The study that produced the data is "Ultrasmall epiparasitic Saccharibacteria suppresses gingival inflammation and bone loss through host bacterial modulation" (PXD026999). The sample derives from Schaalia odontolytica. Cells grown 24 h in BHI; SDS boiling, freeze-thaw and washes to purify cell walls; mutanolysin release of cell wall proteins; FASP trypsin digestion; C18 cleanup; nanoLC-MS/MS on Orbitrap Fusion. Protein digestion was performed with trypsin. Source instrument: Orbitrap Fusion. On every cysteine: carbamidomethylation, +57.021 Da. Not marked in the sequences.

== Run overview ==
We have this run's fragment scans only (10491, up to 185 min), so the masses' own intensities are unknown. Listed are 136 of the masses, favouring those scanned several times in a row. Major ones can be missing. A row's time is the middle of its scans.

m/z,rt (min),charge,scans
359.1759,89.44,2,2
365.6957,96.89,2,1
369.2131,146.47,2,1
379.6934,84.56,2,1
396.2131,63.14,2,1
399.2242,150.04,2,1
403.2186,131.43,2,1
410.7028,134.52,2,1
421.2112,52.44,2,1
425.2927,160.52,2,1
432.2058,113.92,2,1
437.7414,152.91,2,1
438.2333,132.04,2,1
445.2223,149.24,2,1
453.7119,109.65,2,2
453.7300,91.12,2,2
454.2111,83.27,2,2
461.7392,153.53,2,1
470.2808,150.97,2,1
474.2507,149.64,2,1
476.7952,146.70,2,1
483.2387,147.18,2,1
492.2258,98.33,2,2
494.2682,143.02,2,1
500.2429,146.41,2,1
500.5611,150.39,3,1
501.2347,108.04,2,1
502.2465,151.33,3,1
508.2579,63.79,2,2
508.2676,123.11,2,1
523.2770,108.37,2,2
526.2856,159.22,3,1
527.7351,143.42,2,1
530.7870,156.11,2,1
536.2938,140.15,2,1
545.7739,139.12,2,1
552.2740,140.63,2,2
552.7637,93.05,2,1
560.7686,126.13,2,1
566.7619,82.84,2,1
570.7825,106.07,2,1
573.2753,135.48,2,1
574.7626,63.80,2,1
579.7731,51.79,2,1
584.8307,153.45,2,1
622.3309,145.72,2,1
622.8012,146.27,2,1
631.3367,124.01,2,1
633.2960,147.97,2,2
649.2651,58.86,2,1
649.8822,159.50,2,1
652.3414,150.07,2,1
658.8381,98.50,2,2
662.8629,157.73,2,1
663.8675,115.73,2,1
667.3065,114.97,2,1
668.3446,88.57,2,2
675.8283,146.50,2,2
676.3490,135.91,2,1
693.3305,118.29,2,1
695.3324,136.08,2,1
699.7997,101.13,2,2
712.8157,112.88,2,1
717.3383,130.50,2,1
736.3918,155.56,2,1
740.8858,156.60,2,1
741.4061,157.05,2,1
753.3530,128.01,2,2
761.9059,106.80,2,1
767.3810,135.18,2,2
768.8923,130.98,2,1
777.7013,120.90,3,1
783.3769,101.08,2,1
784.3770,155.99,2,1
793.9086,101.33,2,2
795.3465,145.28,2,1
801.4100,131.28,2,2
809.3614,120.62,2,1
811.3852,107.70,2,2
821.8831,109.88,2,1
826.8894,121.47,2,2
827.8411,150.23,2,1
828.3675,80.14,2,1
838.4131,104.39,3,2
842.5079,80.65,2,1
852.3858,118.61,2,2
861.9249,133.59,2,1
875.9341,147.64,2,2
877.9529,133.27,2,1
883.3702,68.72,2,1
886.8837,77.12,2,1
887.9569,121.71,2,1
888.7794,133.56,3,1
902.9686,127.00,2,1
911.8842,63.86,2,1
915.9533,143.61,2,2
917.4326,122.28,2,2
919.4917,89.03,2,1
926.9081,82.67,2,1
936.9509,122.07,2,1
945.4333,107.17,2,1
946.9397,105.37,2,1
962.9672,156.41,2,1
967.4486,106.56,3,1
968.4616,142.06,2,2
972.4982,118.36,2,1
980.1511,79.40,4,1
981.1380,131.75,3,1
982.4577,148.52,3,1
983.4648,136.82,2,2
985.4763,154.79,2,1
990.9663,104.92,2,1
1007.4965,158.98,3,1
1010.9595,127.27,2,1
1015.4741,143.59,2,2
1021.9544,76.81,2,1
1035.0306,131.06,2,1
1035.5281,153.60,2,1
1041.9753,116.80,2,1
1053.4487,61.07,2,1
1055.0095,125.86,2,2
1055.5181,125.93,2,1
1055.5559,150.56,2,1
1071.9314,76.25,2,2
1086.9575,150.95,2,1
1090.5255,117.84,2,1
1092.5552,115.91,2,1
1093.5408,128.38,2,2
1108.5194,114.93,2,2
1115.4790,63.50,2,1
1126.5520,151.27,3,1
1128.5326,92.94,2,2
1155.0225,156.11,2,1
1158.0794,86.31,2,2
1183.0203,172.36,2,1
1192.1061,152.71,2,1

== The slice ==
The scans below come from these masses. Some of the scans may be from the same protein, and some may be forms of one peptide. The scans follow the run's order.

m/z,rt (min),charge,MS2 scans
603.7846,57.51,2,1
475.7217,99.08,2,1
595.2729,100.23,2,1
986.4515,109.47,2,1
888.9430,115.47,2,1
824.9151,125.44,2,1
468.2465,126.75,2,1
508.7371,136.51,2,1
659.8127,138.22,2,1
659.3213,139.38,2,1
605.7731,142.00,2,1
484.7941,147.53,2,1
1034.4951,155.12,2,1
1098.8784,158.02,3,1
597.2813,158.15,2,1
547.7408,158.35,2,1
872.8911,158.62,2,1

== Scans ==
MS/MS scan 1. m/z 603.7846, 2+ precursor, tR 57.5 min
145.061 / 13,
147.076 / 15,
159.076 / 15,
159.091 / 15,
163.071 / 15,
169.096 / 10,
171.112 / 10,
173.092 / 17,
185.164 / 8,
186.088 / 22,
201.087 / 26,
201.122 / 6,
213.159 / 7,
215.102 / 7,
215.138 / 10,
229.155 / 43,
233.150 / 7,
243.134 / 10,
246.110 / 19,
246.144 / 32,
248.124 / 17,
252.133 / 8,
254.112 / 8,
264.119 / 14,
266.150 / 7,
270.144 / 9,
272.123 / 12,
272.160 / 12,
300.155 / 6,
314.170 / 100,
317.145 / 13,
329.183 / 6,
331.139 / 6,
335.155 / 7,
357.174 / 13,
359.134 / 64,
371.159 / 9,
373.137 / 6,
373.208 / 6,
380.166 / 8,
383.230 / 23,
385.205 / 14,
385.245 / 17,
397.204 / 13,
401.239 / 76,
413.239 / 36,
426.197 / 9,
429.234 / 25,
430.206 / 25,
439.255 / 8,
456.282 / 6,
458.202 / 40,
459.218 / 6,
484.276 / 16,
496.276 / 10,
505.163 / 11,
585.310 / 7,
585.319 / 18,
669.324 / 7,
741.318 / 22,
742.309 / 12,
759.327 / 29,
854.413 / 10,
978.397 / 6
Possible peptides:
* NADGSVNTIATGS: 0.90
Protein: Gram-positive cocci surface proteins LPxTG domain-containing protein (APY09_05295, A0A0V8RS71)
Fragment assignments:
145.061  y2-H2O
163.071  y2
186.088  b2
246.110  y3-H2O
264.119  y3
317.145  y4-H2O
335.155  y4
741.318  b8-H2O
759.327  b8

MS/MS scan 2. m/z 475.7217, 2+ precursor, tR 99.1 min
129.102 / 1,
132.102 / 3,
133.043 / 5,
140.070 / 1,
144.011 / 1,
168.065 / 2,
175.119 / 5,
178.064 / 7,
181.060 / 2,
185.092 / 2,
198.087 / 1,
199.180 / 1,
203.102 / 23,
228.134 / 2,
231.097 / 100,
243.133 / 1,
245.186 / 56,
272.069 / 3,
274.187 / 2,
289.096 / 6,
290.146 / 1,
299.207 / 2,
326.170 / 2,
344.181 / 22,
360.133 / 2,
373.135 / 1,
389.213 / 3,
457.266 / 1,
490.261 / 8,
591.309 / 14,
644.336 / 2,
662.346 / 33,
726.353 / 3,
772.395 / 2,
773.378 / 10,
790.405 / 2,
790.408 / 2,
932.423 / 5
Possible peptides:
* CQATTVDR: 0.99
Protein: Gram-positive cocci surface proteins LPxTG domain-containing protein (APY09_05295, A0A0V8RS71)
Fragment assignments:
133.043  a1
175.119  y1
272.069  b2-NH3
289.096  b2
290.146  y2
360.133  b3
389.213  y3
490.261  y4
591.309  y5
644.336  y6-H2O
662.346  y6
772.395  y7-H2O
773.378  y7-NH3
790.405  y7

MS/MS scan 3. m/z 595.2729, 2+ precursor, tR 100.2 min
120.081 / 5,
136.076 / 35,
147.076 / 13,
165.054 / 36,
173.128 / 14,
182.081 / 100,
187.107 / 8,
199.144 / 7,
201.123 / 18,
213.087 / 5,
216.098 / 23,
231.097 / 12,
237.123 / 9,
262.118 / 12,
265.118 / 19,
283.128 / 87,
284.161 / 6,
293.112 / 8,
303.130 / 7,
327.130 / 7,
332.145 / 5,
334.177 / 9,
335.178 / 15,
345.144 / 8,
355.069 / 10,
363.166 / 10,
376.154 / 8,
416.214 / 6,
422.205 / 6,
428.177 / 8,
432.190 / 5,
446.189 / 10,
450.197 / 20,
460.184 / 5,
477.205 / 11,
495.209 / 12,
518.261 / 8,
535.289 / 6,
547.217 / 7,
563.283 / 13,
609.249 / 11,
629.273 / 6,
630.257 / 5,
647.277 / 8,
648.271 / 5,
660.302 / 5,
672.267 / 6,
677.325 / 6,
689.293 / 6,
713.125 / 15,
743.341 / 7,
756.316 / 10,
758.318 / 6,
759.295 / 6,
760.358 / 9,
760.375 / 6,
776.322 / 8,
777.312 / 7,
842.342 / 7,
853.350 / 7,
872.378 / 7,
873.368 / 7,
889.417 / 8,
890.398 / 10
Possible peptides:
* ISTNFNTETY: 0.99
Protein: Gram-positive cocci surface proteins LPxTG domain-containing protein (APY09_05295, A0A0V8RS71)
Fragment assignments:
120.081  immonium F
136.076  immonium Y
173.128  a2
182.081  y1
201.123  b2
213.087  internal TE-H2O
216.098  internal TN
231.097  internal TE
262.118  internal NF
265.118  y2-H2O
283.128  y2
284.161  b3-H2O
303.130  internal STN
332.145  internal TET
363.166  internal TNF
416.214  b4
446.189  internal NTET
450.197  internal STNF
477.205  internal TNFN
495.209  y4-H2O
535.289  a5
563.283  b5
609.249  y5-H2O
660.302  b6-NH3
677.325  b6
756.316  y6-H2O
760.358  b7-H2O

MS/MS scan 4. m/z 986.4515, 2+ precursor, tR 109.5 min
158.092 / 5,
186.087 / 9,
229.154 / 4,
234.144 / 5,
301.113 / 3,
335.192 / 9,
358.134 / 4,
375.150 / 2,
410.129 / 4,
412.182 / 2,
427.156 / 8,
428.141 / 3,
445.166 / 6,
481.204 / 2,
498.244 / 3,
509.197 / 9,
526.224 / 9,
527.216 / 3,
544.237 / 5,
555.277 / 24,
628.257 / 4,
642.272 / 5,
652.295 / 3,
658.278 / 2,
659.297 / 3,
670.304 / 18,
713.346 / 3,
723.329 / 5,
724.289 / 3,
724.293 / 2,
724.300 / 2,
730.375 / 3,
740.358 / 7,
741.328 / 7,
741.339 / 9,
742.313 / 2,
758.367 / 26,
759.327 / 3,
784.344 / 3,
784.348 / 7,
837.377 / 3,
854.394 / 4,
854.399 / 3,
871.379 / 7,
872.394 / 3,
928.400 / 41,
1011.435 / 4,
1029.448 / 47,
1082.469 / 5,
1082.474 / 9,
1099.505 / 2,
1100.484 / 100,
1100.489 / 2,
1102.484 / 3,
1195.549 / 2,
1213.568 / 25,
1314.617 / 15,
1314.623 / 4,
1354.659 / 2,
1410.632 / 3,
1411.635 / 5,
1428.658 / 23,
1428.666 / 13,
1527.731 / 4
Compared with scan 1, the neutral mass is about 765.33 Da heavier. Shared peaks include scan 1's b2 and b8. Moved by the same mass: that scan's y2 to 928.400 (y9 here), y3 to 1029.448 (y10 here), y4 to 1100.484 (y11 here).
Possible peptides:
* NADGSVNTIATGSNN[Deamidated]GYTSK: 0.99
Protein: Gram-positive cocci surface proteins LPxTG domain-containing protein (APY09_05295, A0A0V8RS71)
Fragment assignments:
158.092  a2
186.087  b2
234.144  y2
301.113  b3
335.192  y3
358.134  b4
427.156  b5-H2O
428.141  b5-NH3
445.166  b5
526.224  b6-H2O
544.237  b6
555.277  y5
652.295  y6-H2O
658.278  b7
670.304  y6
759.327  b8
784.348  y7
854.399  b9-H2O
871.379  y8
928.400  y9
1011.435  y10-H2O
1029.448  y10
1082.474  y11-H2O
1100.484  y11
1195.549  y12-H2O
1213.568  y12
1314.617  y13
1411.635  y14-NH3
1428.658  y14
1527.731  y15

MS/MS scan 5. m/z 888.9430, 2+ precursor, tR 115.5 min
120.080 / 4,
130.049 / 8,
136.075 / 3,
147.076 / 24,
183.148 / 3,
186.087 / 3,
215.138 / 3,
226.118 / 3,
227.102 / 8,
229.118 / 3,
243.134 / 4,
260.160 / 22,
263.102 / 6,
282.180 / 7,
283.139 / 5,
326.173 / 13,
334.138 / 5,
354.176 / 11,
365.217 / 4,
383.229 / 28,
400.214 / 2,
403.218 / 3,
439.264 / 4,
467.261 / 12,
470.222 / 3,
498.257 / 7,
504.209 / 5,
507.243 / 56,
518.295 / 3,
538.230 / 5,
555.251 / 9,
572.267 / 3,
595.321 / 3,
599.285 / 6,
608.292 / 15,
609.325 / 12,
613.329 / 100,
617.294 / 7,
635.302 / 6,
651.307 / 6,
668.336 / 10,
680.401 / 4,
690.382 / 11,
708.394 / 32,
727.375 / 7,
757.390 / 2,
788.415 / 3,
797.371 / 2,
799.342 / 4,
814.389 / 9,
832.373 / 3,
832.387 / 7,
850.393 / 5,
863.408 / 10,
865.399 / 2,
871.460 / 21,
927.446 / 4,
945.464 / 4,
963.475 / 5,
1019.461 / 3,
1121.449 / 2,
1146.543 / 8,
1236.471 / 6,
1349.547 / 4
Possible peptides:
* FDASTINTISNPGAGALQ: 0.99
Protein: Gram-positive cocci surface proteins LPxTG domain-containing protein (APY09_05295, A0A0V8RS71)
Fragment assignments:
120.080  immonium F
130.049  y1-NH3
147.076  y1
186.087  internal GAG
226.118  internal PGA
243.134  y2-NH3
260.160  y2
263.102  b2
283.139  internal PGAG
334.138  b3
354.176  internal PGAGA
467.261  internal PGAGAL
504.209  b5-H2O
613.329  y7
617.294  b6-H2O
635.302  b6
727.375  y8
797.371  y9-NH3
832.387  b8-H2O
850.393  b8
945.464  b9-H2O
963.475  b9
1146.543  b11-H2O

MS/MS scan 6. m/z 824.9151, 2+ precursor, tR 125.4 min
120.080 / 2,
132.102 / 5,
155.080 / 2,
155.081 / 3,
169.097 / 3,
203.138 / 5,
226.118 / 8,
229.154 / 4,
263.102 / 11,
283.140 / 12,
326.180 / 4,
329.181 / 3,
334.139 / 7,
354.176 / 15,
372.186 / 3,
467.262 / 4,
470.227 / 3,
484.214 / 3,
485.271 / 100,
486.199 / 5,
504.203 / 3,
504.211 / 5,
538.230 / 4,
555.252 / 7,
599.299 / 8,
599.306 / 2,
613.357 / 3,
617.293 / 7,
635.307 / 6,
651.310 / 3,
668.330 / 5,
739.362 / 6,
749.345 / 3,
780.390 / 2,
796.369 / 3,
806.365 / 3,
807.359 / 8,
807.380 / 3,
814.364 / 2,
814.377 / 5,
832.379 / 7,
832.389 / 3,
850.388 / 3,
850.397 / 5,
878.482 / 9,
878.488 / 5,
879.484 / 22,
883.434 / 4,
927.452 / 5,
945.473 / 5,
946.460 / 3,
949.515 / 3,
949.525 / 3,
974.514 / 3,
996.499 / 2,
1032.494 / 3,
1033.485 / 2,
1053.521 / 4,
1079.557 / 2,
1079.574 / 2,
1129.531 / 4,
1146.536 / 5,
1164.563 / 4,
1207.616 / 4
Relative to scan 5, the neutral mass is about 128.06 Da lighter. Recurring here: scan 5's b2, b3, b6 and b8. Moved by the same mass: that scan's y2 to 132.102 (y1 here), y7 to 485.271 (y6 here).
Possible peptides:
* FDASTINTISNPGAGAL: 0.99
Protein: Gram-positive cocci surface proteins LPxTG domain-containing protein (APY09_05295, A0A0V8RS71)
Fragment assignments:
120.080  immonium F
132.102  y1
155.081  internal PG
203.138  y2
226.118  internal PGA
263.102  b2
283.140  internal PGAG
329.181  internal TIN
334.139  b3
354.176  internal PGAGA
485.271  y6
504.211  b5-H2O
617.293  b6-H2O
635.307  b6
668.330  y8-H2O
749.345  b7
832.379  b8-H2O
850.397  b8
945.473  b9-H2O
946.460  b9-NH3
996.499  y11-H2O
1032.494  b10-H2O
1033.485  b10-NH3
1146.536  b11-H2O
1164.563  b11

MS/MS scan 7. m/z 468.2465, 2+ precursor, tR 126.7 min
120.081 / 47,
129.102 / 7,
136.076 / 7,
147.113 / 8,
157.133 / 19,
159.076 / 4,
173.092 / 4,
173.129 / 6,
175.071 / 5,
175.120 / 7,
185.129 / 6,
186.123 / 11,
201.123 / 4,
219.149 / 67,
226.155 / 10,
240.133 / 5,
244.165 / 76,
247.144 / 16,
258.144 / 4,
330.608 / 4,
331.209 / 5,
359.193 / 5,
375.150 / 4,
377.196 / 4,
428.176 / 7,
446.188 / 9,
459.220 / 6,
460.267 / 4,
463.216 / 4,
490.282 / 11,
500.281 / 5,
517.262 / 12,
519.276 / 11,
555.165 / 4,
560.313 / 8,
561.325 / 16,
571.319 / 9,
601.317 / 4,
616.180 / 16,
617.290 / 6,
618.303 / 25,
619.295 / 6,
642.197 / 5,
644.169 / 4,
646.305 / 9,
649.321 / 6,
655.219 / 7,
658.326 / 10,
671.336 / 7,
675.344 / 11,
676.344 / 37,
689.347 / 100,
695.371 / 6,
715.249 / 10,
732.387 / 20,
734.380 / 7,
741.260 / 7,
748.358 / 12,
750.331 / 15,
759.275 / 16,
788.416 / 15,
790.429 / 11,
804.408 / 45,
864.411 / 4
Possible peptides:
* FVATGTDPK: 0.99
Protein: Gram-positive cocci surface proteins LPxTG domain-containing protein (APY09_05295, A0A0V8RS71)
Fragment assignments:
120.081  immonium F
129.102  y1-H2O
147.113  y1
159.076  internal TG
173.092  internal AT
219.149  a2
226.155  y2-H2O
244.165  y2
247.144  b2
359.193  y3
375.150  internal TGTD
517.262  y5
618.303  y6
671.336  y7-H2O
689.347  y7
788.416  y8

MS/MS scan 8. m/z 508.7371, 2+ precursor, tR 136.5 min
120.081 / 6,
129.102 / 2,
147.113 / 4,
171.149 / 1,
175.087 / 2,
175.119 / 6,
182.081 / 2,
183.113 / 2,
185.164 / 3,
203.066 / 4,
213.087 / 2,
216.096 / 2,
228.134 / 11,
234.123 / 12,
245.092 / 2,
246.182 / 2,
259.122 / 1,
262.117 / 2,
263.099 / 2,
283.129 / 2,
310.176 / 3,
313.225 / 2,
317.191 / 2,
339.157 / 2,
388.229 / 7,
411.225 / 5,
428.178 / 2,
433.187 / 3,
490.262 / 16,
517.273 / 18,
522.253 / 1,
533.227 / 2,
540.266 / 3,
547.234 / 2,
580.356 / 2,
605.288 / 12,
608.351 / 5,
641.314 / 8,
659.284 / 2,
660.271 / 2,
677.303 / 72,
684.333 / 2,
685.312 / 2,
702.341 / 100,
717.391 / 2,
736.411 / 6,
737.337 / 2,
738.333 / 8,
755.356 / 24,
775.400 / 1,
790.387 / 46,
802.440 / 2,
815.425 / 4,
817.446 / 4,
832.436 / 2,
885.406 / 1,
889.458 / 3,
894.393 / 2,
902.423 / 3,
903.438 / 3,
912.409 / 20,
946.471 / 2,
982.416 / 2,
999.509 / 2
Possible peptides:
* NFNTETYK: 0.99
Protein: Gram-positive cocci surface proteins LPxTG domain-containing protein (APY09_05295, A0A0V8RS71)
Fragment assignments:
120.081  immonium F
129.102  y1-H2O
147.113  y1
234.123  a2
245.092  b2-NH3
262.117  b2
310.176  y2
411.225  y3
522.253  y4-H2O
540.266  y4
641.314  y5
738.333  y6-NH3
755.356  y6
885.406  y7-NH3
902.423  y7

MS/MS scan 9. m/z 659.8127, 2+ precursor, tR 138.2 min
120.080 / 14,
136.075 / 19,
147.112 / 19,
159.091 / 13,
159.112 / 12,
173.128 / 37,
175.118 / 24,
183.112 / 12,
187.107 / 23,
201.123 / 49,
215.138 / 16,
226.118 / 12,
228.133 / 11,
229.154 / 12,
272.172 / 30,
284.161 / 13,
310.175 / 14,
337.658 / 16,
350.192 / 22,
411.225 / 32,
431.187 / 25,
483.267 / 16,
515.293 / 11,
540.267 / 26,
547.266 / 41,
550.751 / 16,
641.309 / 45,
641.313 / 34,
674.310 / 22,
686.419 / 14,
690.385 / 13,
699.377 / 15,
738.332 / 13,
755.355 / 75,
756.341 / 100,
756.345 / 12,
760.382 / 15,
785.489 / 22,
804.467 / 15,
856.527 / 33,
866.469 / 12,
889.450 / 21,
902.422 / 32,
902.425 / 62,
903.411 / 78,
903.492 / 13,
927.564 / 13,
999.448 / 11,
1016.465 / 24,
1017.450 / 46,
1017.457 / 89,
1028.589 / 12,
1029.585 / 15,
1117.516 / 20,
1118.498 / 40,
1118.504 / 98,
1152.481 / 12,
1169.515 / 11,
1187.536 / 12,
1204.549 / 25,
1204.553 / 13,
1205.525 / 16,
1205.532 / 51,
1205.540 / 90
Against scan 8, the neutral mass is about 302.15 Da heavier. Shared peaks include that scan's y1, y2, y3, y4, y5, y6 and y7.
Possible peptides:
* ISTN[Deamidated]FNTETYK: 0.75
* ISTNFN[Deamidated]TETYK: 0.25
These differ only in where the modification sits.
Protein: Gram-positive cocci surface proteins LPxTG domain-containing protein (APY09_05295, A0A0V8RS71)
Fragment assignments (best match):
120.080  immonium F
136.075  immonium Y
147.112  y1
173.128  a2
183.112  b2-H2O
201.123  b2
284.161  b3-H2O
310.175  y2
411.225  y3
540.267  y4
550.751  y9-H2O++
641.313  y5
738.332  y6-NH3
755.355  y6
902.425  y7
999.448  y8-H2O
1017.450  y8
1118.498  y9
1205.532  y10

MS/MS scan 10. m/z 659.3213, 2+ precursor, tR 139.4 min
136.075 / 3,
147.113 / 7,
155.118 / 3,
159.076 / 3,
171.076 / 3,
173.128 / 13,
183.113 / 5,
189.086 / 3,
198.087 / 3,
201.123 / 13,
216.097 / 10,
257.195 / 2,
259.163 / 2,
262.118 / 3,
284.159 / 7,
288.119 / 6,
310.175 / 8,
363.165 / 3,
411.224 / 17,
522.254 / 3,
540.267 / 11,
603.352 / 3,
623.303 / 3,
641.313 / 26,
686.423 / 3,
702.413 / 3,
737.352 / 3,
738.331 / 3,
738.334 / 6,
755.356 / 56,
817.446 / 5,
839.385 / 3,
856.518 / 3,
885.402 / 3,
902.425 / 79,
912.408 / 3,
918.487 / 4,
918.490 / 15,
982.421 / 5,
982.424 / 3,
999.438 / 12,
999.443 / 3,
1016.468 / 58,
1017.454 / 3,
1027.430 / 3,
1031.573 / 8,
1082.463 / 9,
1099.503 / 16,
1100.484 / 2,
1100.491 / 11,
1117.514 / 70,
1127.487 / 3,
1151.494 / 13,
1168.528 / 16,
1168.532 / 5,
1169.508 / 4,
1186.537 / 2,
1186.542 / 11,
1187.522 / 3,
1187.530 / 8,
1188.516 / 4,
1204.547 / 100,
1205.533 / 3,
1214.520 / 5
Relative to scan 3, the neutral mass is about 128.10 Da heavier. Shared peaks include scan 3's b2. Moved by the same mass: scan 3's y1 to 310.175 (y2 here), y2 to 411.224 (y3 here).
Possible peptides:
* ISTNFNTETYK: 0.99
Protein: Gram-positive cocci surface proteins LPxTG domain-containing protein (APY09_05295, A0A0V8RS71)
Fragment assignments:
136.075  immonium Y
147.113  y1
171.076  internal ST-H2O
173.128  a2
183.113  b2-H2O
189.086  internal ST
198.087  internal TN-H2O
201.123  b2
216.097  internal TN
262.118  internal NF
284.159  b3-H2O
310.175  y2
363.165  internal TNF
411.224  y3
522.254  y4-H2O
540.267  y4
623.303  y5-H2O
641.313  y5
737.352  y6-H2O
738.331  y6-NH3
755.356  y6
885.402  y7-NH3
902.425  y7
999.443  y8-NH3
1016.468  y8
1099.503  y9-H2O
1100.491  y9-NH3
1117.514  y9
1186.537  y10-H2O
1187.522  y10-NH3
1188.516  y10-NH3 isotope
1204.547  y10

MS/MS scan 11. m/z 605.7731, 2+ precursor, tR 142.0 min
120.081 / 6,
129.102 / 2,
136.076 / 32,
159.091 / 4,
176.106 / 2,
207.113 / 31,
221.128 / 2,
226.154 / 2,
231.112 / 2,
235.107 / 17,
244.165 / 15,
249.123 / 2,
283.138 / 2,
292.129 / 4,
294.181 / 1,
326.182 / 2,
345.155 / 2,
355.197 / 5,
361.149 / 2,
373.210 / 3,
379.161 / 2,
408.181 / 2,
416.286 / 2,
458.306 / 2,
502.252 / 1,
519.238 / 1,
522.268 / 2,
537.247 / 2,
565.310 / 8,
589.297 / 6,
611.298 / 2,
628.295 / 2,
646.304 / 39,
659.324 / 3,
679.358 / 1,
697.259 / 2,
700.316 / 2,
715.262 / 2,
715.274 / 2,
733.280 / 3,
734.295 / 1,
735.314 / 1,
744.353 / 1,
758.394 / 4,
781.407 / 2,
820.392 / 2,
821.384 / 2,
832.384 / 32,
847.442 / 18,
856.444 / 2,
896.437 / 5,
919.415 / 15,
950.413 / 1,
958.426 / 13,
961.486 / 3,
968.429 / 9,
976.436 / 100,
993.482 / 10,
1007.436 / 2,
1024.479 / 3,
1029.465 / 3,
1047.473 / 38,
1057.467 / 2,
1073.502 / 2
Possible peptides:
* YAGSWGSEEPK: 0.99
Protein: Gram-positive cocci surface proteins LPxTG domain-containing protein (APY09_05295, A0A0V8RS71)
Fragment assignments:
129.102  y1-H2O
136.076  immonium Y
159.091  immonium W
207.113  a2
226.154  y2-H2O
235.107  b2
244.165  y2
292.129  b3
355.197  y3-H2O
361.149  b4-H2O
373.210  y3
379.161  b4
408.181  y7-NH3++
502.252  y4
628.295  y6-H2O
646.304  y6
832.384  y7
919.415  y8
958.426  y9-H2O
976.436  y9
1029.465  y10-H2O
1047.473  y10

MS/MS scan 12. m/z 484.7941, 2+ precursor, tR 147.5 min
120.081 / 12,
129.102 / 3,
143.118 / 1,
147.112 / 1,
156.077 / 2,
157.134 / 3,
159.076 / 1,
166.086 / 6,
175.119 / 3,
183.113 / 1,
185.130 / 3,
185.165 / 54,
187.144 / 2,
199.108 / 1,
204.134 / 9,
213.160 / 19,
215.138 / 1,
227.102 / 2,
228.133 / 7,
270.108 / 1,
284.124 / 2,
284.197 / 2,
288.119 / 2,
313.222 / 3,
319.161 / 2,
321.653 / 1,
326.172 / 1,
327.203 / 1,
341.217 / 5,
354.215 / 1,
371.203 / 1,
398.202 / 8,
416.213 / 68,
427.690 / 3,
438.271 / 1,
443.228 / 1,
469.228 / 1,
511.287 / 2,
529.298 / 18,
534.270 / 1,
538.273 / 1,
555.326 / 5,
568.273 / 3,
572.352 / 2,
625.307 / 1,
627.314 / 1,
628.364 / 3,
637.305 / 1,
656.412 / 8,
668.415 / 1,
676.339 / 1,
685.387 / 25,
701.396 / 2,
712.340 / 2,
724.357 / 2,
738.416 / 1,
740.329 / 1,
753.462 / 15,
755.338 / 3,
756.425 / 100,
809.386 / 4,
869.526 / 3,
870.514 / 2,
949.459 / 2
Possible peptides:
* VIAGVLPDGK: 0.99
Protein: Heavy metal translocating P-type ATPase (CYJ22_06235, A0A2I1I010)
Fragment assignments:
129.102  y1-H2O
147.112  y1
157.134  internal IA-CO
185.130  internal IA
185.165  a2
204.134  y2
213.160  b2
228.133  internal AGV
270.108  internal PDG
284.197  b3
313.222  a4
319.161  y3
326.172  internal LPD
341.217  b4
398.202  y4-H2O
416.213  y4
511.287  y5-H2O
529.298  y5
628.364  y6
685.387  y7
738.416  y8-H2O
756.425  y8

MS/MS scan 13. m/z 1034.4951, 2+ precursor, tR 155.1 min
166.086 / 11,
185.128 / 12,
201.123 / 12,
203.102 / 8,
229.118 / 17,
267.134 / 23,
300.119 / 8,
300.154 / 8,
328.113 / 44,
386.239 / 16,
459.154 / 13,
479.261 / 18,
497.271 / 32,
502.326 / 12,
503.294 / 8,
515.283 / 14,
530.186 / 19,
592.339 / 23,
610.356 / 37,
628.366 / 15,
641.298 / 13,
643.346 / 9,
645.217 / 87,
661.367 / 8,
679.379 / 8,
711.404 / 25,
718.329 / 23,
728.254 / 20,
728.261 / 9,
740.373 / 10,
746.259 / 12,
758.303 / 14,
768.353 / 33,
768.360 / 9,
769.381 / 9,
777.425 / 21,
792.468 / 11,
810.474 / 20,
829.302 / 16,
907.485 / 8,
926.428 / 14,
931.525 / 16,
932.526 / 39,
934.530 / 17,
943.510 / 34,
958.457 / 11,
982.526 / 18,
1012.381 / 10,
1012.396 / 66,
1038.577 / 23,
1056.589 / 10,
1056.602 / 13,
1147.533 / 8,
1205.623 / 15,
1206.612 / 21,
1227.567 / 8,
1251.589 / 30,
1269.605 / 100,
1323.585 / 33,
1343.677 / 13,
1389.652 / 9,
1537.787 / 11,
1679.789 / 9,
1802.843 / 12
Possible peptides:
* LAAGTTITVDLPDDMADTTF: 0.90
Protein: Gram-positive cocci surface proteins LPxTG domain-containing protein (APY09_05295, A0A0V8RS71)
Fragment assignments:
166.086  y1
185.128  b2
267.134  y2
328.113  internal PDD
459.154  internal PDDM
497.271  b6-H2O
515.283  b6
610.356  b7-H2O
628.366  b7
645.217  internal PDDMAD
711.404  b8-H2O
810.474  b9-H2O
943.510  b10
1012.396  y9
1038.577  b11-H2O
1056.589  b11

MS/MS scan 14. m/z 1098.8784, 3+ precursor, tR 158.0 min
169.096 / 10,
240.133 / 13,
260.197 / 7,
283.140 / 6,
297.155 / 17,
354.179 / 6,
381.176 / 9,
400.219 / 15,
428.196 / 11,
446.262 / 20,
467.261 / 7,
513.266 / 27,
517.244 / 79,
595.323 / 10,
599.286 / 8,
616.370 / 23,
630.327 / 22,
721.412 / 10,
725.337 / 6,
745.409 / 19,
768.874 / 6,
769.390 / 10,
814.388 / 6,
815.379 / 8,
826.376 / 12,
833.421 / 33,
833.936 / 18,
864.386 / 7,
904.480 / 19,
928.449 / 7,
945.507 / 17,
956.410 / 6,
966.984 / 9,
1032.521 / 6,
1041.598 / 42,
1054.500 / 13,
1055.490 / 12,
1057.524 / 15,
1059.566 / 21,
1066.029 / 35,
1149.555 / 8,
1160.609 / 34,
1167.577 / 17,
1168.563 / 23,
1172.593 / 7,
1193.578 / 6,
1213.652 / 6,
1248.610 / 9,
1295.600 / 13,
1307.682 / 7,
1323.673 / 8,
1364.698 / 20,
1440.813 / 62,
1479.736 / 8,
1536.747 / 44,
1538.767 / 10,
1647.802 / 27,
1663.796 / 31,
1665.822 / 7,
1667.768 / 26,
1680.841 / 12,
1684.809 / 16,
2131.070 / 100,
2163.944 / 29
Possible peptides:
* FDASTINTISNPGAGALQGN[Deamidated]GFTNTVEGLGEIK: 0.90
Protein: Gram-positive cocci surface proteins LPxTG domain-containing protein (APY09_05295, A0A0V8RS71)
Fragment assignments:
260.197  y2
283.140  internal PGAG
354.179  internal PGAGA
446.262  y4
467.261  internal PGAGAL
616.370  y6
745.409  y7
768.874  y15++
945.507  y9
1057.524  y22-NH3++
1059.566  y10
1066.029  y22++
1160.609  y11
1307.682  y12
1364.698  y13
1479.736  y14
1536.747  y15
1647.802  y16-NH3
2131.070  y22

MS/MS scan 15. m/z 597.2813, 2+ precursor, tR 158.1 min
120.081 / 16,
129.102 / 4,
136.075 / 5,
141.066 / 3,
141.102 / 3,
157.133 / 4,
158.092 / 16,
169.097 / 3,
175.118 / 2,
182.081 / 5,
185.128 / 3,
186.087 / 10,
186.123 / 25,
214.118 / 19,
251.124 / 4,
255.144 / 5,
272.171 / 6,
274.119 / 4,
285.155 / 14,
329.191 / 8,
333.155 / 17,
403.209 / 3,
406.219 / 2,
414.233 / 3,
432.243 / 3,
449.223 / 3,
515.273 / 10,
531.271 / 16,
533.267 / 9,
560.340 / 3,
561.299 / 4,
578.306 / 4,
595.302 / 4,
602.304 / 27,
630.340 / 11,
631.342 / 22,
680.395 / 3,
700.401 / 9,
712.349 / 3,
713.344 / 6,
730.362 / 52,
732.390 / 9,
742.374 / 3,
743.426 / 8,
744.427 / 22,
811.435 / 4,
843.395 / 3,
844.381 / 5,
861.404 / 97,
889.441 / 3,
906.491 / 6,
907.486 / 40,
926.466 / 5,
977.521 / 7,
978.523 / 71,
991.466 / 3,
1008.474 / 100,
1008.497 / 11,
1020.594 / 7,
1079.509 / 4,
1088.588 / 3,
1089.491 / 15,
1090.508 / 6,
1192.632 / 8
Possible peptides:
* NAFMQSWGPR: 0.99
Protein: Gram-positive cocci surface proteins LPxTG domain-containing protein (APY09_05295, A0A0V8RS71)
Fragment assignments:
120.081  immonium F
158.092  a2
175.118  y1
186.087  b2
255.144  y2-NH3
272.171  y2
274.119  internal SW
329.191  y3
333.155  b3
515.273  y4
602.304  y5
712.349  y6-H2O
730.362  y6
843.395  y7-H2O
844.381  y7-NH3
861.404  y7
1008.474  y8
1079.509  y9

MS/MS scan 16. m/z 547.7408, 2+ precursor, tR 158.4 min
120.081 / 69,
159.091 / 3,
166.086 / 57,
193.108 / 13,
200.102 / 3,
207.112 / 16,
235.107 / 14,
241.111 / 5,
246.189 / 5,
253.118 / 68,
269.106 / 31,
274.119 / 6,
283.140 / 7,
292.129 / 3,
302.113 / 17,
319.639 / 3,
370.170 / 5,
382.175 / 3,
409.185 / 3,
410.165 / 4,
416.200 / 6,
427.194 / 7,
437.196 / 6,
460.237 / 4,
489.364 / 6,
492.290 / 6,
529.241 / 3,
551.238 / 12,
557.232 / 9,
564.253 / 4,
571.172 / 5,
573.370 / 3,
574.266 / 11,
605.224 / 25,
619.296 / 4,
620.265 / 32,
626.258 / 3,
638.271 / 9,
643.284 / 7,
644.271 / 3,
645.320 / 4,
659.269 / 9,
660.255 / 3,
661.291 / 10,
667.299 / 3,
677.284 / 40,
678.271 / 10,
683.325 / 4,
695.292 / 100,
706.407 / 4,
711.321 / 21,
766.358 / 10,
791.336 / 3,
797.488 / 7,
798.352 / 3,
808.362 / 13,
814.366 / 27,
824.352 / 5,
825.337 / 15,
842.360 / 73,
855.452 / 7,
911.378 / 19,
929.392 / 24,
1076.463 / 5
Possible peptides:
* HMPANSGFSF: 0.99
Protein: Gram-positive cocci surface proteins LPxTG domain-containing protein (APY09_05295, A0A0V8RS71)
Fragment assignments:
120.081  immonium F
166.086  y1
235.107  y2-H2O
241.111  a2
253.118  y2
269.106  b2
274.119  internal SGF-H2O
283.140  internal PAN
292.129  internal SGF
319.639  b6++
370.170  internal PANS
382.175  y3-H2O
427.194  internal PANSG
437.196  b4
551.238  b5
620.265  b6-H2O
638.271  b6
667.299  a7
677.284  b7-H2O
678.271  b7-NH3
695.292  b7
808.362  y8-H2O
814.366  a8
824.352  b8-H2O
825.337  b8-NH3
842.360  b8
911.378  b9-H2O
929.392  b9

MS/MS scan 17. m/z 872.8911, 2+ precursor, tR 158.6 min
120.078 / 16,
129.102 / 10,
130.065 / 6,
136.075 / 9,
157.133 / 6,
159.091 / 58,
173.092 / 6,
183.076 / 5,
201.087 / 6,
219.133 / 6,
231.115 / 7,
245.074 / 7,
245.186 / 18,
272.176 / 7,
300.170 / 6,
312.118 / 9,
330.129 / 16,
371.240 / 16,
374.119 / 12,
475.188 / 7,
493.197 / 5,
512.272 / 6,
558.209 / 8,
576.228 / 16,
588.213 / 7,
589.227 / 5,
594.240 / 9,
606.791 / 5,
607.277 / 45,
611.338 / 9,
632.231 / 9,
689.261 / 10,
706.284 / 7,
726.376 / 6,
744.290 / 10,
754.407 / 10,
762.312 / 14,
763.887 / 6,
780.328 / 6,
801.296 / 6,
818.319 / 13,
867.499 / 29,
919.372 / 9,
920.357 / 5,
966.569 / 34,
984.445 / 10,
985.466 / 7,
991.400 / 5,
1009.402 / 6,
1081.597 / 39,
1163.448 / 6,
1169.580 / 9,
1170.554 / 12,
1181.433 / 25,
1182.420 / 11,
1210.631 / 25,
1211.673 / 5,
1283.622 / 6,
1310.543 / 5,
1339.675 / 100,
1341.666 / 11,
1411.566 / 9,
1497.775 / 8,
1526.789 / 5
Possible peptides:
* EAEYTWNDGDFTAIL: 0.99
Protein: Gram-positive cocci surface proteins LPxTG domain-containing protein (APY09_05295, A0A0V8RS71)
Fragment assignments:
120.078  immonium F
136.075  immonium Y
159.091  immonium W
173.092  a2
183.076  b2-H2O
201.087  b2
245.186  y2
312.118  b3-H2O
330.129  b3
475.188  b4-H2O
493.197  b4
576.228  b5-H2O
594.240  b5
762.312  b6-H2O
780.328  b6
1009.402  b8
1181.433  b10
1411.566  b12-H2O

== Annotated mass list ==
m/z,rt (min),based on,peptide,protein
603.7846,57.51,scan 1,NADGSVNTIATGS,Gram-positive cocci surface proteins LPxTG domain-containing protein (A0A0V8RS71)
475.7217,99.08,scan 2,CQATTVDR,Gram-positive cocci surface proteins LPxTG domain-containing protein (A0A0V8RS71)
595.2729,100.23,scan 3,ISTNFNTETY,Gram-positive cocci surface proteins LPxTG domain-containing protein (A0A0V8RS71)
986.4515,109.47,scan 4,NADGSVNTIATGSNN[Deamidated]GYTSK,Gram-positive cocci surface proteins LPxTG domain-containing protein (A0A0V8RS71)
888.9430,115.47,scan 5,FDASTINTISNPGAGALQ,Gram-positive cocci surface proteins LPxTG domain-containing protein (A0A0V8RS71)
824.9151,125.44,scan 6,FDASTINTISNPGAGAL,Gram-positive cocci surface proteins LPxTG domain-containing protein (A0A0V8RS71)
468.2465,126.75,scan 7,FVATGTDPK,Gram-positive cocci surface proteins LPxTG domain-containing protein (A0A0V8RS71)
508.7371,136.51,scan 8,NFNTETYK,Gram-positive cocci surface proteins LPxTG domain-containing protein (A0A0V8RS71)
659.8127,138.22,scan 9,ISTN[Deamidated]FNTETYK (site uncertain),Gram-positive cocci surface proteins LPxTG domain-containing protein (A0A0V8RS71)
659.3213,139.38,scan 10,ISTNFNTETYK,Gram-positive cocci surface proteins LPxTG domain-containing protein (A0A0V8RS71)
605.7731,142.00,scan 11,YAGSWGSEEPK,Gram-positive cocci surface proteins LPxTG domain-containing protein (A0A0V8RS71)
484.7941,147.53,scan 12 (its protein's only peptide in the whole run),VIAGVLPDGK,Heavy metal translocating P-type ATPase (A0A2I1I010) (rests on one peptide)
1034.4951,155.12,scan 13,LAAGTTITVDLPDDMADTTF,Gram-positive cocci surface proteins LPxTG domain-containing protein (A0A0V8RS71)
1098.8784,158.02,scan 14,FDASTINTISNPGAGALQGN[Deamidated]GFTNTVEGLGEIK,Gram-positive cocci surface proteins LPxTG domain-containing protein (A0A0V8RS71)
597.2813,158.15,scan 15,NAFMQSWGPR,Gram-positive cocci surface proteins LPxTG domain-containing protein (A0A0V8RS71)
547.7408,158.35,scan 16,HMPANSGFSF,Gram-positive cocci surface proteins LPxTG domain-containing protein (A0A0V8RS71)
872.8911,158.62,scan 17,EAEYTWNDGDFTAIL,Gram-positive cocci surface proteins LPxTG domain-containing protein (A0A0V8RS71)

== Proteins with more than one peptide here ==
- Scans 1, 2, 3, 4, 5, 6, 7, 8, 9, 10, 11, 13, 14, 15, 16 and 17: 15 peptides of Gram-positive cocci surface proteins LPxTG domain-containing protein (APY09_05295, A0A0V8RS71). These scans cover residues 80-110, 138-157, 168-192, 261-268, 284-294, 304-312, 344-376 and 390-399 of its 499 residues.